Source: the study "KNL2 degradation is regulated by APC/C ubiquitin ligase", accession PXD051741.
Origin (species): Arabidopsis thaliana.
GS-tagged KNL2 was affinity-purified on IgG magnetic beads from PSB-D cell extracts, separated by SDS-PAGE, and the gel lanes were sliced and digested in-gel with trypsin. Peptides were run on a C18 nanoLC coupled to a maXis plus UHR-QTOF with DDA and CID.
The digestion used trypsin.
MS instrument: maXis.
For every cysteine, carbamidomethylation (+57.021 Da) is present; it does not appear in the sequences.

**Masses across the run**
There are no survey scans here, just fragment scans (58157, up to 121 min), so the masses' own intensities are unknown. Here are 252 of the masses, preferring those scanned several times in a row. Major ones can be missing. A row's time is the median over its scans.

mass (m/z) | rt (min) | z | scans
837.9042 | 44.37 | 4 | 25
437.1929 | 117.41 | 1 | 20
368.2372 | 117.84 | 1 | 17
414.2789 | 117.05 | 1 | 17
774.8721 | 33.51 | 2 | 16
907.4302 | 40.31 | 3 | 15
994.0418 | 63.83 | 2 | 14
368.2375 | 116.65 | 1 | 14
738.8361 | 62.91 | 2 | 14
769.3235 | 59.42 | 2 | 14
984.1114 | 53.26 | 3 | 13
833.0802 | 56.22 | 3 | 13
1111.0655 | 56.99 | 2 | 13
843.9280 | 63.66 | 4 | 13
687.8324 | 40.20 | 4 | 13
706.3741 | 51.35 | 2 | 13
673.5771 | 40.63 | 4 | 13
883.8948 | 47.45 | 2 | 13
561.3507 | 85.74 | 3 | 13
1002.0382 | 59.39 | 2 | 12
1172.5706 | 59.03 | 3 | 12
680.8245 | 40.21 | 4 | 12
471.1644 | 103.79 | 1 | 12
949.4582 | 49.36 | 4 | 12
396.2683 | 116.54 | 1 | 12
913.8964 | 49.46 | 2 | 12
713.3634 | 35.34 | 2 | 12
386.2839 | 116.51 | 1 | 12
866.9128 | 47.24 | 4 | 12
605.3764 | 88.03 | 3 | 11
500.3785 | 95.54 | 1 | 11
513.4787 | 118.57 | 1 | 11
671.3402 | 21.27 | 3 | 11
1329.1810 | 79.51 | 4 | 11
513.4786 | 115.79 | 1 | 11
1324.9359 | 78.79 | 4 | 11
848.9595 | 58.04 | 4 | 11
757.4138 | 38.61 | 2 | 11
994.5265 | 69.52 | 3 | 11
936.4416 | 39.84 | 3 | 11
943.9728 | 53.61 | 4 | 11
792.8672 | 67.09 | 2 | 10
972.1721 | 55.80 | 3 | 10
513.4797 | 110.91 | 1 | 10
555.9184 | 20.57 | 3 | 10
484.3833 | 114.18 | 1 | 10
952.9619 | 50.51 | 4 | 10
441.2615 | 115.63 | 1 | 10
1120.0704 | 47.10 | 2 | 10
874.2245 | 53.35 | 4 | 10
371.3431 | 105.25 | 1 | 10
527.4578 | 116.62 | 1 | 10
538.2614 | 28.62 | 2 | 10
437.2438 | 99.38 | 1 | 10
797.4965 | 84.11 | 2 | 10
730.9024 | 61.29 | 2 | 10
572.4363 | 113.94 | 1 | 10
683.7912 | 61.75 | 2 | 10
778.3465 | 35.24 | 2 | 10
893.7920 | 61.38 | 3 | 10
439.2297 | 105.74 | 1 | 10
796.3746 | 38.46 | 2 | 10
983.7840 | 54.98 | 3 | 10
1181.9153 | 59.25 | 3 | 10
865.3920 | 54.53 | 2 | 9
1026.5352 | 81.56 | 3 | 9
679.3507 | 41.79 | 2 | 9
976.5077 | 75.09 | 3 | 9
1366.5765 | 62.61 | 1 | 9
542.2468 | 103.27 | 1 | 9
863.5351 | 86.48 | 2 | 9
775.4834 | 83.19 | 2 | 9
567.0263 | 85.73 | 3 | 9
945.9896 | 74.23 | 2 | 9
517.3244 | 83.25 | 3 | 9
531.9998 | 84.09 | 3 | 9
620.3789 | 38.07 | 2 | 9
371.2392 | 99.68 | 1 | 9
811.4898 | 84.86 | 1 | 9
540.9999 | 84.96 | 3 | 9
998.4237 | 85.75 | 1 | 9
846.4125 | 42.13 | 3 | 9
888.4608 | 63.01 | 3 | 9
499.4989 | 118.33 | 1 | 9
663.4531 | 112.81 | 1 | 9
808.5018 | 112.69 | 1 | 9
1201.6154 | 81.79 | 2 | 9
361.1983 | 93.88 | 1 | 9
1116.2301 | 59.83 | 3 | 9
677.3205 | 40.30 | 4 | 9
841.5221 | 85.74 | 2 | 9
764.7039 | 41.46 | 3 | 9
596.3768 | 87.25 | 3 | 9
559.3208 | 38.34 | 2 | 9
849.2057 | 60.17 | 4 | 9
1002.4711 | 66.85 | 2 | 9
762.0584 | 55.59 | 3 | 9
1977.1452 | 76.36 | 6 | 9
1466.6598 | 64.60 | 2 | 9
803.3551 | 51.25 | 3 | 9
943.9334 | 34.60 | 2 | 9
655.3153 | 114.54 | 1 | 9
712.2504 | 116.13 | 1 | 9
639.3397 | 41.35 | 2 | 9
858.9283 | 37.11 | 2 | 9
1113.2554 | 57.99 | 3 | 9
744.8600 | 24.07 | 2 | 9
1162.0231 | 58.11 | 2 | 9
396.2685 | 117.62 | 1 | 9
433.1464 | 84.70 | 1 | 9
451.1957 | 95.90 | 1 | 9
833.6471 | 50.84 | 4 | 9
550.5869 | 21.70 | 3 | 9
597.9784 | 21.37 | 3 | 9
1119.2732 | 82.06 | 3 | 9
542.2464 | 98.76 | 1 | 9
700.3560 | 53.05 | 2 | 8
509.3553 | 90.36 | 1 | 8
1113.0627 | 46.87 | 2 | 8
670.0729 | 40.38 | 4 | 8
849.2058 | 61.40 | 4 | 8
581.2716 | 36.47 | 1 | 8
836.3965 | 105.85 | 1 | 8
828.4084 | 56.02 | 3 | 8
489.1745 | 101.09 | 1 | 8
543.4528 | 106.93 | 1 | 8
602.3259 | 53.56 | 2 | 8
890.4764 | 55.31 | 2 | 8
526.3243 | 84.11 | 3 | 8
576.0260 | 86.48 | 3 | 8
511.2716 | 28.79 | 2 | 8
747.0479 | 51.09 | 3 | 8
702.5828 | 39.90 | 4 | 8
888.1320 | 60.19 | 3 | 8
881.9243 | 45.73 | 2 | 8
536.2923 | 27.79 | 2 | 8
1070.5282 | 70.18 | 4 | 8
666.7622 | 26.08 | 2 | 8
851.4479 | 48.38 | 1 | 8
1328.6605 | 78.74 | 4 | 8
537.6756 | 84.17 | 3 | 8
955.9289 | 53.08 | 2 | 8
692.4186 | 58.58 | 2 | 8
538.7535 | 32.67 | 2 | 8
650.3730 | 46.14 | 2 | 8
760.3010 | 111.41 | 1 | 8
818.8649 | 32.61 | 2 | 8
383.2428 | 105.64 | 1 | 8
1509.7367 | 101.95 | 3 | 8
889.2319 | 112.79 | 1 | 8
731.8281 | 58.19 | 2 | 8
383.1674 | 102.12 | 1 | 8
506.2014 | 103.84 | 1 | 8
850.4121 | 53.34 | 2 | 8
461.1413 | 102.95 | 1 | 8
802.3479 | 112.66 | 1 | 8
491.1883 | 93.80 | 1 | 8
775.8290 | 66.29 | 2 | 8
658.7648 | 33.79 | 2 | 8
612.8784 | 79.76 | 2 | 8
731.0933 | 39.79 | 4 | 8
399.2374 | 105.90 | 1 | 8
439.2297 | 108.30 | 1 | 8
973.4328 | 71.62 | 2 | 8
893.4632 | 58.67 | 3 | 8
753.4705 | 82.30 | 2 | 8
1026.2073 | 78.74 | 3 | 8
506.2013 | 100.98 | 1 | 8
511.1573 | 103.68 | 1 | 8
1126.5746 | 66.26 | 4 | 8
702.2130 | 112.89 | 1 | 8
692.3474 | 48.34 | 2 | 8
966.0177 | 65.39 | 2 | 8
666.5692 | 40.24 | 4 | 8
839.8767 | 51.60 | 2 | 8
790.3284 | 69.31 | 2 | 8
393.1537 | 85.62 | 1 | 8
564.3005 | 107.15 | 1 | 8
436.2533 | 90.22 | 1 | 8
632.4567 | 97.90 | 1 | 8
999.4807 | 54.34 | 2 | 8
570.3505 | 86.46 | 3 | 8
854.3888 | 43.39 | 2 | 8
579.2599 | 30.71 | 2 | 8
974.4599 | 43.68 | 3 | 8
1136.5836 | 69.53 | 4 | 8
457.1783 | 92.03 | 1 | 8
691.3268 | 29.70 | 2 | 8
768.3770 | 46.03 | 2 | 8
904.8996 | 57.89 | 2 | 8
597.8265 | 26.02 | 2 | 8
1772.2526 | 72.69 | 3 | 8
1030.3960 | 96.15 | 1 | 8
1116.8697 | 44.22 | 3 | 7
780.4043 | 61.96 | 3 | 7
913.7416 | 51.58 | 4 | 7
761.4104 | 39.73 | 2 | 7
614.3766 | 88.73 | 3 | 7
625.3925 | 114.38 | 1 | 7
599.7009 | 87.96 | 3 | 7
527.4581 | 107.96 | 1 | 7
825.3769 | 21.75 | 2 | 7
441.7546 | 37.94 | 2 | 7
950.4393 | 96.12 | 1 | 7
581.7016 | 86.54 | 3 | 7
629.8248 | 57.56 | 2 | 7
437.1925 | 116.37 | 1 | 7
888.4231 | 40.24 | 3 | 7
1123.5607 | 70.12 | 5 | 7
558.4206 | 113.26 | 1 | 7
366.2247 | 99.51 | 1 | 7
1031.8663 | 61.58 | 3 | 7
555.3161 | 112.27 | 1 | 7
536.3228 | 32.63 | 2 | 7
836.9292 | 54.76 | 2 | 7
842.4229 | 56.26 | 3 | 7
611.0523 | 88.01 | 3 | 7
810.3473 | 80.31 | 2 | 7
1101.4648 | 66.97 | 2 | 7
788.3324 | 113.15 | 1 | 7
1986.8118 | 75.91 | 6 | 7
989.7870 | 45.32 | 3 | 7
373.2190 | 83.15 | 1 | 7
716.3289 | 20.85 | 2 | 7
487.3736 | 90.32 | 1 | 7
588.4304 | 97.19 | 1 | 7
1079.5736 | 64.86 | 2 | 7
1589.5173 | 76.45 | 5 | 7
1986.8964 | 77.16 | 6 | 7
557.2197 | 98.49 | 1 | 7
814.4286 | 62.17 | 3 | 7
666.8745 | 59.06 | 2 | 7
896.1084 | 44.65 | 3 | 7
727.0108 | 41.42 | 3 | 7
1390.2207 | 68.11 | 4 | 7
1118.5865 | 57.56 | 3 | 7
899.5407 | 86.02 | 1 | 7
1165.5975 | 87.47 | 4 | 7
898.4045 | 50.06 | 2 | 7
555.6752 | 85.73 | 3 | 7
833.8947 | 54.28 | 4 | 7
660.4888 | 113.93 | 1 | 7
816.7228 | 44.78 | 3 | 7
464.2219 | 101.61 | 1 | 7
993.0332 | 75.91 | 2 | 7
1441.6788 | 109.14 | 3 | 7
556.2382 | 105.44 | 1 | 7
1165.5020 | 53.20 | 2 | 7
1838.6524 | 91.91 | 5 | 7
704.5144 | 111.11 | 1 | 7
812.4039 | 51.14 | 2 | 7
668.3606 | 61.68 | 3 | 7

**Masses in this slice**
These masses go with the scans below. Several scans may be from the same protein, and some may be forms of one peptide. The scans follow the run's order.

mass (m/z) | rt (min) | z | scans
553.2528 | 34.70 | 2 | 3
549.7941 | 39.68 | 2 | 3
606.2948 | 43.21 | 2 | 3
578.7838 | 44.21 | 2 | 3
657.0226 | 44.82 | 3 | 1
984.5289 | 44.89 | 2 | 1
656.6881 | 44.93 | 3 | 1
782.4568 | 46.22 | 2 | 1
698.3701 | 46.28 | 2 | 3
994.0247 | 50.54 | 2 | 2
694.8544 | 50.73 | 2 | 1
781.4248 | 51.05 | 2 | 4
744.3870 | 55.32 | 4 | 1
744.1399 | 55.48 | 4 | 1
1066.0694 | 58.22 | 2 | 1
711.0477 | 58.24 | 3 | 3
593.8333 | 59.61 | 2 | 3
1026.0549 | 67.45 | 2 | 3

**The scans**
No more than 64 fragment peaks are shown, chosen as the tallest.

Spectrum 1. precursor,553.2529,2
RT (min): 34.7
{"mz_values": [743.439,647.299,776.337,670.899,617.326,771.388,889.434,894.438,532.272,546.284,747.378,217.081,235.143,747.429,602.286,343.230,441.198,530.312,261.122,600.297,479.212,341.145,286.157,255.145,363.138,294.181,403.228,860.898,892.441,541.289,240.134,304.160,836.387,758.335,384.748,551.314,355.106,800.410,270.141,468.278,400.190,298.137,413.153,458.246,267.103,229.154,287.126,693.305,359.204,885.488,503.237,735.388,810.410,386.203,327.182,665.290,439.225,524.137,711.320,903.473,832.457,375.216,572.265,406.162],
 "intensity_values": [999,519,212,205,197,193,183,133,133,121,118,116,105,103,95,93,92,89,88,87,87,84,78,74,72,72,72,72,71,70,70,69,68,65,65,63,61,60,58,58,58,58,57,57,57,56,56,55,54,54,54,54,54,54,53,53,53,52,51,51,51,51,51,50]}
Sequence: TDLEDELDR (0.99)
Assignments: y5 647.299, y6 776.337, y7 889.434, y4 532.272, b2 217.081, b4-H2O 441.198, y3 403.228, y6-H2O 758.335, y3-NH3 386.203

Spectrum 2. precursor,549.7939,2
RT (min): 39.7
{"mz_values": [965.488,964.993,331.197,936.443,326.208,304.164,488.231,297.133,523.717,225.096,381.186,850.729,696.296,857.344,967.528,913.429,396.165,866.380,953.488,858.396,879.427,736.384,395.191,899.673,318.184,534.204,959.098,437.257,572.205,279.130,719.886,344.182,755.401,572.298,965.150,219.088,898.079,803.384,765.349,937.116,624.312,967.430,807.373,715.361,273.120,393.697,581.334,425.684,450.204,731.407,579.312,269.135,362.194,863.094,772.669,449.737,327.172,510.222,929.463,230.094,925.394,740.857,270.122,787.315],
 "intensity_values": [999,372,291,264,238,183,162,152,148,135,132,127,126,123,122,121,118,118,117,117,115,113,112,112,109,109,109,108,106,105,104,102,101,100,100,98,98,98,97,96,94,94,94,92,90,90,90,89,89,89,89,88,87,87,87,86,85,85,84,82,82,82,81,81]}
Sequence: FSVVSTFPSK (0.45)
Assignments: y3 331.197, y5 579.312

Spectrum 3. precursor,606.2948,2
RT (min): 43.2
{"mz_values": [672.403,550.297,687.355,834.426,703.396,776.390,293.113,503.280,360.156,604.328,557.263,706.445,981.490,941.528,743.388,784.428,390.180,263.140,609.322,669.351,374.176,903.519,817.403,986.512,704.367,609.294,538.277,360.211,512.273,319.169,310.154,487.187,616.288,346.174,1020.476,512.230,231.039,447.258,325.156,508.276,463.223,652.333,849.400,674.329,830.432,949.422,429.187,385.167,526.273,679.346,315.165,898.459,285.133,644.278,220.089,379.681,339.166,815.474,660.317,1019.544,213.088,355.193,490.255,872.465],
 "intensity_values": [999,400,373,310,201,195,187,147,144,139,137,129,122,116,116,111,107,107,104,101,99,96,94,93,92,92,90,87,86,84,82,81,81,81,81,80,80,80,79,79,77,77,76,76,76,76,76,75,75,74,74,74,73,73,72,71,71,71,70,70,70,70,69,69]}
Sequence: ETFFHFEVR (0.99)
Assignments: y4 550.297, y5 687.355, y6 834.426, b3-H2O 360.156, y7 981.490, y5-H2O 669.351, y6-NH3 817.403, b5-H2O 644.278, b2-H2O 213.088

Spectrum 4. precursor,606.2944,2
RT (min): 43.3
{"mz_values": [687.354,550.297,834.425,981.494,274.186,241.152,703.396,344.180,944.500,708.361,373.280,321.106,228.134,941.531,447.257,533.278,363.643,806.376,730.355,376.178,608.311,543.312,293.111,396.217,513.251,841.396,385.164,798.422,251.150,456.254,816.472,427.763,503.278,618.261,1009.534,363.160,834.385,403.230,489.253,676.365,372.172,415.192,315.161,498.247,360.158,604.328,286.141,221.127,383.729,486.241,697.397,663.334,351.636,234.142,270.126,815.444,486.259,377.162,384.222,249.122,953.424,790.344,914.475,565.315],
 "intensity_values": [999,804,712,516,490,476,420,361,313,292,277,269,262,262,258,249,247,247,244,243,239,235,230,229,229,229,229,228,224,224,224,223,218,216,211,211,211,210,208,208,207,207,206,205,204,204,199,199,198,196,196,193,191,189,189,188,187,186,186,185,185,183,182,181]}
Same precursor as scan 3 and at about the same time. The peaks in common include scan 3's y4, y5, y6 and y7.
Sequence: ETFFHFEVR (0.99)
Assignments: y5 687.354, y4 550.297, y6 834.425, y7 981.494, y2 274.186, y5++ 344.180, y3 403.230, b3-H2O 360.158

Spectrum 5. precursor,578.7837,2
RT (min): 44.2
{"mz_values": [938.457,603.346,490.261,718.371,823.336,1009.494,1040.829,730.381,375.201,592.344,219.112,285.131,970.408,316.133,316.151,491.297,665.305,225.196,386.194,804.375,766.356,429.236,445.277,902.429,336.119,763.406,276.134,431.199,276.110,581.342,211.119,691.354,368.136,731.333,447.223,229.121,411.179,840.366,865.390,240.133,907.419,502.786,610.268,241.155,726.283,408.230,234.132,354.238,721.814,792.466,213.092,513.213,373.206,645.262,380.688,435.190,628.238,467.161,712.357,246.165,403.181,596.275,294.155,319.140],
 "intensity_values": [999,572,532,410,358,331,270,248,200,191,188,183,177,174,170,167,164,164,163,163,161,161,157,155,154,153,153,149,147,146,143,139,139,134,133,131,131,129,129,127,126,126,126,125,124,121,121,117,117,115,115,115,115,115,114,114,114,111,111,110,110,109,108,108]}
Sequence: FAGYDLSLDR (0.99)
Assignments: y8 938.457, y5 603.346, y4 490.261, y6 718.371, y9 1009.494, b2 219.112, internal DLS 316.151, internal DLSL 429.236, internal GYD 336.119, b3 276.134

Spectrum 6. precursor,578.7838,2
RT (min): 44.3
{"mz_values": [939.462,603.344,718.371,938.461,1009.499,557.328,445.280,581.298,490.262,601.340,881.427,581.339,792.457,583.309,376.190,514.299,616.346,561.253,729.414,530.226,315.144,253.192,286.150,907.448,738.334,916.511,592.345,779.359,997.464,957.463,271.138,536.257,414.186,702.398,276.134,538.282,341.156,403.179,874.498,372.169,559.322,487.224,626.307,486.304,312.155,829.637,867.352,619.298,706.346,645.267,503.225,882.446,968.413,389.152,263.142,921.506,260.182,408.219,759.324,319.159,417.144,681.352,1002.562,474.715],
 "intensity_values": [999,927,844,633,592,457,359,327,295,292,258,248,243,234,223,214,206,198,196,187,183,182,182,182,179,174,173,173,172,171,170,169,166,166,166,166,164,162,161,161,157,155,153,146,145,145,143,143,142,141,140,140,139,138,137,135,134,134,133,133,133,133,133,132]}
Same precursor as scan 5 and at about the same time. Recurring here: that scan's b3, y4, y5, y6, y8 and y9.
Sequence: FAGYDLSLDR (0.99)
Assignments: y5 603.344, y6 718.371, y8 938.461, y9 1009.499, y4 490.262, y7 881.427, b3 276.134

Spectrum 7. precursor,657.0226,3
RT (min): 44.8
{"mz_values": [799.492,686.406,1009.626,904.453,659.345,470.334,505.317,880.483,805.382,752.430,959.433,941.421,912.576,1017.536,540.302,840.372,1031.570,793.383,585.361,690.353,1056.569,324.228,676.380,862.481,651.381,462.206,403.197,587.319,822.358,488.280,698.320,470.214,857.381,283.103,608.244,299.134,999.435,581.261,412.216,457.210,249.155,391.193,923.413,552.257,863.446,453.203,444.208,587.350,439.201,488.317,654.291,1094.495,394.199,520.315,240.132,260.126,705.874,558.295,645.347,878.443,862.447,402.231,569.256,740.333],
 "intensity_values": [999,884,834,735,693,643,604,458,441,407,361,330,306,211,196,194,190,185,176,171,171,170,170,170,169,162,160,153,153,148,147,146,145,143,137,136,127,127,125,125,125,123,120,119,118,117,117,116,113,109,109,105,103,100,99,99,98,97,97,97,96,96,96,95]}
Sequence: EDKPETGTTPIITDPLLK via the M+1 peak (0.90)
Assignments: y7 799.492, y6 686.406, y9 1009.626, y4 470.334, y9++ 505.317, b9 959.433, b9-H2O 941.421, y8 912.576, internal PIITD 540.302, b8-H2O 840.372, y5 585.361, internal PII 324.228, b5-H2O 581.261, b4-NH3 453.203, internal TGT 260.126

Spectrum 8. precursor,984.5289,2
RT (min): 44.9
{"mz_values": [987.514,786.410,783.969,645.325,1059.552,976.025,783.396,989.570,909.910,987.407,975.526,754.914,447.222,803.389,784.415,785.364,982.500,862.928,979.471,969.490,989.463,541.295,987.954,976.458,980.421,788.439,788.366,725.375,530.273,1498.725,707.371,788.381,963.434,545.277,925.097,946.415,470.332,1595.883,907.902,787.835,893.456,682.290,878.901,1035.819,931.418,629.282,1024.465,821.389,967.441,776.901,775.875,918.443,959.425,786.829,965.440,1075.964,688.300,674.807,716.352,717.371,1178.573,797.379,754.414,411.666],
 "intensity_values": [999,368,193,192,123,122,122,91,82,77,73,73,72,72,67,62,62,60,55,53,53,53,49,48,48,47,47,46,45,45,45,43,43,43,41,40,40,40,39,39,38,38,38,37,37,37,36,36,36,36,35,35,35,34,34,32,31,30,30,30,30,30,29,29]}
Sequence: EDKPETGTTPIITDPLLK (0.60); alternatively HADQVRGLSLREIGGGFR (0.10)
More than one sequence is compatible with the scan.
Assignments, taking the likeliest candidate: prec-NH3++ 976.025, prec-H2O++ 975.526, b14 1498.725, y4 470.332, y15 1595.883, b9 959.425

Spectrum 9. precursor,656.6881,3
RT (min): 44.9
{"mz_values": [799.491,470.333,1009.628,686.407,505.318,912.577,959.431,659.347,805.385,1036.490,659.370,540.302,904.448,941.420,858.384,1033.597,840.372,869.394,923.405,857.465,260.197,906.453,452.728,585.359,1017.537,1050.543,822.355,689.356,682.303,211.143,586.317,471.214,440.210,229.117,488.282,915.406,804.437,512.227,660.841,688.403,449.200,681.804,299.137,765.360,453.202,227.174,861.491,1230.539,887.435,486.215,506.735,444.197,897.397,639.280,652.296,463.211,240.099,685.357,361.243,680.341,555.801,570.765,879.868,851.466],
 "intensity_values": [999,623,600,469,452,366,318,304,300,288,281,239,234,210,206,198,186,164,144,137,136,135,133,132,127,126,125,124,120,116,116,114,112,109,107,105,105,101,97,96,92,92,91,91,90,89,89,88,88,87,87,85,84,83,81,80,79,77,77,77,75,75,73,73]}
Sequence: EDKPETGTTPIITDPLLK (0.90)
Assignments: y7 799.491, y4 470.333, y9 1009.628, y6 686.407, y9++ 505.318, y8 912.577, b9 959.431, internal PIITD 540.302, b9-H2O 941.420, b8 858.384, b8-H2O 840.372, y2 260.197, y5 585.359, b6-H2O 682.303, internal PI 211.143, b9-H2O++ 471.214, b4-NH3 453.202, internal II 227.174

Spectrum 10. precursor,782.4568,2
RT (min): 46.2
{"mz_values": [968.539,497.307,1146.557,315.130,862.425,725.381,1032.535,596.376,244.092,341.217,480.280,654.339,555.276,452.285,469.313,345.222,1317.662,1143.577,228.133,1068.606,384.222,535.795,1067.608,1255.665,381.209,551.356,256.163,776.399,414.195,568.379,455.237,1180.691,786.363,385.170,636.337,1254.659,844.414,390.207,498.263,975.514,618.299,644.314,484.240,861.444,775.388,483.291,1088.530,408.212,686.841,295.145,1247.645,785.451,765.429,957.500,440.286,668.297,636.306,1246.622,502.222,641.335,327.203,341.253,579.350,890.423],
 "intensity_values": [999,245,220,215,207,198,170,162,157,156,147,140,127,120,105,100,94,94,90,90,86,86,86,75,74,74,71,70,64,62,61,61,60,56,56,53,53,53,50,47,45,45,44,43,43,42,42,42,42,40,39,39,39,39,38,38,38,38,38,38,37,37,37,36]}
Sequence: GVVQLVPGTEVAVAPK (0.90)
Assignments: y10 968.539, b5 497.307, b6 596.376, internal VQL 341.217, b5-NH3 480.280, internal PGTEVA 555.276, a5 469.313, y11 13C 1068.606, b4 384.222, y11 1067.608, b3 256.163, a6 568.379, y12 1180.691, internal PGTE 385.170, internal PGTEV 484.240, internal VVQL 440.286, internal VVQ 327.203, b6-NH3 579.350

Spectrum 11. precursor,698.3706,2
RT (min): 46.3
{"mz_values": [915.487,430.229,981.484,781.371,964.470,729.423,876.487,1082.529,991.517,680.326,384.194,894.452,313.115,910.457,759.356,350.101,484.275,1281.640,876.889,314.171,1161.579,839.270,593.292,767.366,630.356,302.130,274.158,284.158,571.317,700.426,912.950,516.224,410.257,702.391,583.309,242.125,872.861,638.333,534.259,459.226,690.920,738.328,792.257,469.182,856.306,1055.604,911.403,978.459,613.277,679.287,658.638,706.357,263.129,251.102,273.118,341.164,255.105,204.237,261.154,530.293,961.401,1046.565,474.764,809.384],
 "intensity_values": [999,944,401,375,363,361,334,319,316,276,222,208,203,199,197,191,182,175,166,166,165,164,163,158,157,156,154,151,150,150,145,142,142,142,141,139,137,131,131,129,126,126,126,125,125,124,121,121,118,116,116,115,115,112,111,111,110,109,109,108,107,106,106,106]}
Sequence: ISLTSLTSYPGEK (0.99)
Assignments: y4 430.229, y9 981.484, y7 781.371, y9-NH3 964.470, y10 1082.529, y6 680.326, y8 894.452, b5-H2O 484.275, y5 593.292

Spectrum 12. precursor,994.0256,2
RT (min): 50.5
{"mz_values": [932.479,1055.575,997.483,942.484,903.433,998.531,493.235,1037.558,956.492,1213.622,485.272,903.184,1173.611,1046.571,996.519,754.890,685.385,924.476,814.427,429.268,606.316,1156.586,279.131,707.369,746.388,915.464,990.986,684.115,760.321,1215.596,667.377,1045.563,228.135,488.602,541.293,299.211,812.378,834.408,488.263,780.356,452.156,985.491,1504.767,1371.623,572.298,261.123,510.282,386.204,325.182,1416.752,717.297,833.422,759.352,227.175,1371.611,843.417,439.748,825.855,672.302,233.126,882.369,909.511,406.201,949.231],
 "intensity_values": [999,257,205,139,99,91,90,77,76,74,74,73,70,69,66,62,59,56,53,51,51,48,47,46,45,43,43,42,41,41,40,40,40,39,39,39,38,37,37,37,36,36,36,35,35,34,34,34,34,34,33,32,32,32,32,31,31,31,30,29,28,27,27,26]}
Sequence: VASVQSLEQIPQTLSSSGR (0.99)
Assignments: y9 932.479, b10 1055.575, b9 942.484, y5 493.235, b10-H2O 1037.558, b5 485.272, y11 1173.611, b7 685.385, b9-H2O 924.476, b8 814.427, y6 606.316, y11-NH3 1156.586, y7 707.369, y9-NH3 915.464, b7-H2O 667.377, y10 1045.563, internal VQ 228.135, b6 572.298, internal ASVQ 386.204, y4 406.201

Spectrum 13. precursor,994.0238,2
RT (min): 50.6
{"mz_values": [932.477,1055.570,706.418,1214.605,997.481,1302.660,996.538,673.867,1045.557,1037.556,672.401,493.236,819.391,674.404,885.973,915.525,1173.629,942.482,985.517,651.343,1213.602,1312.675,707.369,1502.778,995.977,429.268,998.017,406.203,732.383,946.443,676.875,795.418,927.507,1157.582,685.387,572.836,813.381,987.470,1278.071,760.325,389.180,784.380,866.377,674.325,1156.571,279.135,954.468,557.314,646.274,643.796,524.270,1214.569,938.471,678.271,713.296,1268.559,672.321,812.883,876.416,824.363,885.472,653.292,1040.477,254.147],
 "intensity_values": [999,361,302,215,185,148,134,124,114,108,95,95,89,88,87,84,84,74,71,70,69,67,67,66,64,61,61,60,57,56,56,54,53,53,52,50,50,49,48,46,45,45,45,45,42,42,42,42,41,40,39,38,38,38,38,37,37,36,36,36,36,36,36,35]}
The same precursor as scan 12 and at about the same time. Recurring here: that scan's b9, b10, y4, y5, y7, y9, y10 and y11.
Sequence: VASVQSLEQIPQTLSSSGR (0.90)
Assignments: y9 932.477, b10 1055.570, y12 1302.660, y10 1045.557, b10-H2O 1037.556, y5 493.236, y11 1173.629, b9 942.482, prec-NH3++ 985.517, y7 707.369, y14 1502.778, y4 406.203, b7 685.387, y4-NH3 389.180

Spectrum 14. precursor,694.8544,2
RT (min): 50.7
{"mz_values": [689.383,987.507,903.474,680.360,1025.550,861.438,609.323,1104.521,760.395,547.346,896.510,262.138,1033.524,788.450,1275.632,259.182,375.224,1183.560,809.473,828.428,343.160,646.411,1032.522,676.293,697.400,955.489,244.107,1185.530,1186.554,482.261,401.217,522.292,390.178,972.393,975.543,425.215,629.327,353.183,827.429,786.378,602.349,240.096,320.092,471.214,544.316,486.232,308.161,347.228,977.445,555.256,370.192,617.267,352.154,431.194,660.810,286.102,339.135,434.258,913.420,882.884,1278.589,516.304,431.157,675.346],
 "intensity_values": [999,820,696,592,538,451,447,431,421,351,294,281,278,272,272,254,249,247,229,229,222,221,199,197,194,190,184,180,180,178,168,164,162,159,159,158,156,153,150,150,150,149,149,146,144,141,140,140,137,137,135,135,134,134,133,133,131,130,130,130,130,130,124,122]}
Sequence: LGWEDVGGVTDIK (0.99)
Assignments: y7 689.383, y9 903.474, y8 788.450, y12 1275.632, y3 375.224, y10 1032.522, b4 486.232

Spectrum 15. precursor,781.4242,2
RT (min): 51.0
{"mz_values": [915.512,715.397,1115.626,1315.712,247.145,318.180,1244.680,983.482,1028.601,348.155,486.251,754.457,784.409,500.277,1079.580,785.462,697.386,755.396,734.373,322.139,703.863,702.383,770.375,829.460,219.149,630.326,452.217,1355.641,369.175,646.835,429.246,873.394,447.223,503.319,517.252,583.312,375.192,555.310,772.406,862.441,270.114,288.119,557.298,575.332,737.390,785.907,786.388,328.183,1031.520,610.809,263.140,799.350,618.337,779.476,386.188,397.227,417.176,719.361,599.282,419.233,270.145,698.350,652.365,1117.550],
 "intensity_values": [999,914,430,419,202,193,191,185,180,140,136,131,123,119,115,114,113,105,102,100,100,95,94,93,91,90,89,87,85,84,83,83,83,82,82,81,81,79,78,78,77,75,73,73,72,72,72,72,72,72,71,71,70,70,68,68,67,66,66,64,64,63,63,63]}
Sequence: VFAESISLPDGTVVK (0.99)
Assignments: y9 915.512, y7 715.397, y11 1115.626, y13 1315.712, b2 247.145, b3 318.180, y12 1244.680, y10 1028.601, internal FAE 348.155, y7-H2O 697.386, b7 734.373, a2 219.149, b4 447.223, y5 503.319, internal AES 288.119, y6 618.337

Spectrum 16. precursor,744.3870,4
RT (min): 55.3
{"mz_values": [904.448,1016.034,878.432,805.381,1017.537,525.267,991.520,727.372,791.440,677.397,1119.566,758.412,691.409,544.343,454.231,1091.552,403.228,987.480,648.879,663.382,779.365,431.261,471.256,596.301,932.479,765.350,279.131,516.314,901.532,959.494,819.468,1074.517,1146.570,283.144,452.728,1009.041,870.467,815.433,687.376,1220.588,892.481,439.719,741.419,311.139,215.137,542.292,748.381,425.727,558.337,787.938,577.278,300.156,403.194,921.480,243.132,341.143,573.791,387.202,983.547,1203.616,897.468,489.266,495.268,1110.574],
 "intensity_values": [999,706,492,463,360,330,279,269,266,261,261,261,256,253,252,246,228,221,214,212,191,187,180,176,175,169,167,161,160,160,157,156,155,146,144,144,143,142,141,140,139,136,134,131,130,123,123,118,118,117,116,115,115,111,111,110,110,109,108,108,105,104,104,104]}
Sequence: RAEALSLELQAAQAHVDNLQ[Deamidated]QELAQAR (0.65)
Assignments: b19++ 1016.034, y18-H2O++ 987.480, y17++ 932.479, b18++ 959.494, b8 870.467, y7 815.433, y6 687.376, b7 741.419, y5 558.337, b9 983.547

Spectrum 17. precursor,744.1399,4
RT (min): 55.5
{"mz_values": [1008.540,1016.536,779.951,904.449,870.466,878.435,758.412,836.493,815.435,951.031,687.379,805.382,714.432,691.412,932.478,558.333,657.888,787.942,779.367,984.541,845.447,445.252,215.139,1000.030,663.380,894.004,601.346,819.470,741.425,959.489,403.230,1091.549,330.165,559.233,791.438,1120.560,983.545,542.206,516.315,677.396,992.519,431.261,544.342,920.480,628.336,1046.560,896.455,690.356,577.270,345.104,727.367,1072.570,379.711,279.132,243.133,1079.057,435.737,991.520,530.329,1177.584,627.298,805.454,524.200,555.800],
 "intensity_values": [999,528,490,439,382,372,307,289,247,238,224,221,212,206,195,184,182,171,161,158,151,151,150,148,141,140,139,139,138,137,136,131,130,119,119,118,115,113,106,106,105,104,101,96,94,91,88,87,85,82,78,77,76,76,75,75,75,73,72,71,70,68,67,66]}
Sequence: RAEALSLELQAAQAHVDNLQQELAQAR (0.90)
Assignments: b8 870.466, y7 815.435, y6 687.379, y5 558.333, y4 445.252, b7 741.425, b18++ 959.489, b9 983.545, b6 628.336, y16++ 896.455, b8++ 435.737

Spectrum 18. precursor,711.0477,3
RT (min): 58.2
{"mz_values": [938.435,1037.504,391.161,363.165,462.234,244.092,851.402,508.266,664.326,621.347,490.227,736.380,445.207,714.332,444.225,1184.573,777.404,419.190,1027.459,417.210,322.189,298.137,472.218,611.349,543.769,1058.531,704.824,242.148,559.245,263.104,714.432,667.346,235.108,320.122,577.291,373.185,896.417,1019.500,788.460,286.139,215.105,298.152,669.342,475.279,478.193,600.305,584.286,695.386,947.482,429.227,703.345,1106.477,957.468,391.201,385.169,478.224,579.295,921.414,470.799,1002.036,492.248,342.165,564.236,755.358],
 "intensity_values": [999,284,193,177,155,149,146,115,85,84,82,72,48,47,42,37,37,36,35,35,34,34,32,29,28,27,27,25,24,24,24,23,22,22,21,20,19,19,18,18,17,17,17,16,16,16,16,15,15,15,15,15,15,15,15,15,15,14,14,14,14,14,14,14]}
Sequence: LANALQVLTTSNQLSSSLDR (0.90)
Assignments: y6 664.326, y8-H2O++ 444.225, y7 777.404, b6 611.349, y5 577.291, y9 1019.500

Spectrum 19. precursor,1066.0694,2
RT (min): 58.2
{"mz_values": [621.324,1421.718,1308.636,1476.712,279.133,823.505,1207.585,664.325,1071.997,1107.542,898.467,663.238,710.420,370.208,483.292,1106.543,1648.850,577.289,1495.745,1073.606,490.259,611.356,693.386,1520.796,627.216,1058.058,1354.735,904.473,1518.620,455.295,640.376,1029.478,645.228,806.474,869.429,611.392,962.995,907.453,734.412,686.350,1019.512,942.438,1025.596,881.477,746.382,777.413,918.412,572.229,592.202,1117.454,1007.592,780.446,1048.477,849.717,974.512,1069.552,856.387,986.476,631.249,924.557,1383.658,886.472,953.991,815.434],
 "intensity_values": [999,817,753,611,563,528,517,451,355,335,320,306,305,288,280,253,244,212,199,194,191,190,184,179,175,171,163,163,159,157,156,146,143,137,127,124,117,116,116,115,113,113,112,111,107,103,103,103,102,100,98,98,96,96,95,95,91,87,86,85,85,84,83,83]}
Same neutral mass as scan 18, at another charge and at about the same time. The peaks in common include scan 18's b6, y5, y6, y7 and y9.
Sequence: LANALQVLTTSNQLSSSLDR (0.99)
Assignments: y13 1421.718, y12 1308.636, b8 823.505, y11 1207.585, y6 664.325, y10 13C 1107.542, b7 710.420, b4 370.208, b5 483.292, y10 1106.543, y15 1648.850, y5 577.289, y4 490.259, b6 611.356, b7-NH3 693.386, y14 1520.796, b13 1354.735, a5 455.295, b8-NH3 806.474, y9 1019.512, b10 1025.596, y16++ 881.477, y7 777.413, b10-H2O 1007.592, b9 924.557

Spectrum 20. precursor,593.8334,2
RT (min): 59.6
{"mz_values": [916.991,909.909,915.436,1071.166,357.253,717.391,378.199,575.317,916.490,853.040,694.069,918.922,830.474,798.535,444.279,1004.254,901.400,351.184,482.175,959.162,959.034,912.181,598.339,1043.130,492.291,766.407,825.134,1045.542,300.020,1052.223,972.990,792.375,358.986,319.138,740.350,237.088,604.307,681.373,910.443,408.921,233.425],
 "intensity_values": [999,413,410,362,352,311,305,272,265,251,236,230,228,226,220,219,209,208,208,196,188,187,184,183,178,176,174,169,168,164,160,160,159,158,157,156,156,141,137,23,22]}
Sequence: GLWLWSSPIK (0.90)
Assignments: y3 357.253, y6 717.391, y7 830.474, y4 444.279

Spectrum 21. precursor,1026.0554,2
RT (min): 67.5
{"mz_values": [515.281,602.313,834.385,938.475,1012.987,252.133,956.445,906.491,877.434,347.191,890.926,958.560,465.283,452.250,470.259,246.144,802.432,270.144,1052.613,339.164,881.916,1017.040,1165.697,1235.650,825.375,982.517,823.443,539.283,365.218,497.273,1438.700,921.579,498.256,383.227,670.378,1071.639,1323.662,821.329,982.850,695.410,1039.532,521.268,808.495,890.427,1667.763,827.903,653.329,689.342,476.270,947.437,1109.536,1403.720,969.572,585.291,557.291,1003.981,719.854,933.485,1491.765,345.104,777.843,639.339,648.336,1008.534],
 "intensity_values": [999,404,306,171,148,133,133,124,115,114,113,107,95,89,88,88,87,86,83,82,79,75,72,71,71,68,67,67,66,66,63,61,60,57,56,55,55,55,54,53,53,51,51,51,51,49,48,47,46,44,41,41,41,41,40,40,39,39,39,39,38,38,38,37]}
Sequence: LSVFLQQSLEGPIYDLTK (0.90)
Assignments: y8 906.491, prec-H2O++ 1017.040, y11 1235.650, y4 476.270, y13 1491.765, y5 639.339

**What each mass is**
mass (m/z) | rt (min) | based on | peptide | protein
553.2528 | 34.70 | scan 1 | TDLEDELDR | GBPL3
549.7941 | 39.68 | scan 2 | FSVVSTFPSK (only a guess) | PEX1, if the peptide is right
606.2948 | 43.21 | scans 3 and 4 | ETFFHFEVR | PEX1
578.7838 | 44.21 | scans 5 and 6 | FAGYDLSLDR | PEX1
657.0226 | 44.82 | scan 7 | EDKPETGTTPIITDPLLK via the M+1 peak | PEX1
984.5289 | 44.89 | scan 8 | EDKPETGTTPIITDPLLK (uncertain) | PEX1, if the peptide is right
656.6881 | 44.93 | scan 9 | EDKPETGTTPIITDPLLK | PEX1
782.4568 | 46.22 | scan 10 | GVVQLVPGTEVAVAPK | PEX1
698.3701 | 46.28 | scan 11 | ISLTSLTSYPGEK | Exportin-4 (A0A1I9LPW2)
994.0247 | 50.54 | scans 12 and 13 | VASVQSLEQIPQTLSSSGR | PEX1
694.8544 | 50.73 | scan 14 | LGWEDVGGVTDIK | PEX1
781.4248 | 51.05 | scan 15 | VFAESISLPDGTVVK | PEX1
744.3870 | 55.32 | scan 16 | RAEALSLELQAAQAHVDNLQ[Deamidated]QELAQAR (uncertain) | GBPL3, if the peptide is right
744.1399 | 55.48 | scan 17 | RAEALSLELQAAQAHVDNLQQELAQAR | GBPL3
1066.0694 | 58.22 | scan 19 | LANALQVLTTSNQLSSSLDR | Exportin-4 (A0A1I9LPW2)
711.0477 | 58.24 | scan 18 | LANALQVLTTSNQLSSSLDR | Exportin-4 (A0A1I9LPW2)
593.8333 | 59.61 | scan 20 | GLWLWSSPIK | GBPL3
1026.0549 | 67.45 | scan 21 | LSVFLQQSLEGPIYDLTK | GBPL3

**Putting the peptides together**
- Scans 1, 17, 20 and 21: 4 peptides of Guanylate-binding family protein (GBPL3, F4KG14). These scans cover residues 109-118, 485-502, 848-856 and 917-943 of its 1082 residues. Scan 16 may belong here too.
- Scans 3, 4, 5, 6, 7, 9, 10, 12, 13, 14 and 15: 7 peptides of Peroxisomal ATPase PEX1 (PEX1, Q9FNP1). These scans cover residues 82-96, 168-183, 451-459, 506-515, 716-734, 841-853 and 1070-1087 of its 1130 residues. Scans 2 and 8 may belong here too.
- Scans 11, 18 and 19: 2 peptides of Exportin-4 (At3g04490, A0A1I9LPW2). These scans cover residues 777-789 and 1213-1232 of its 1256 residues.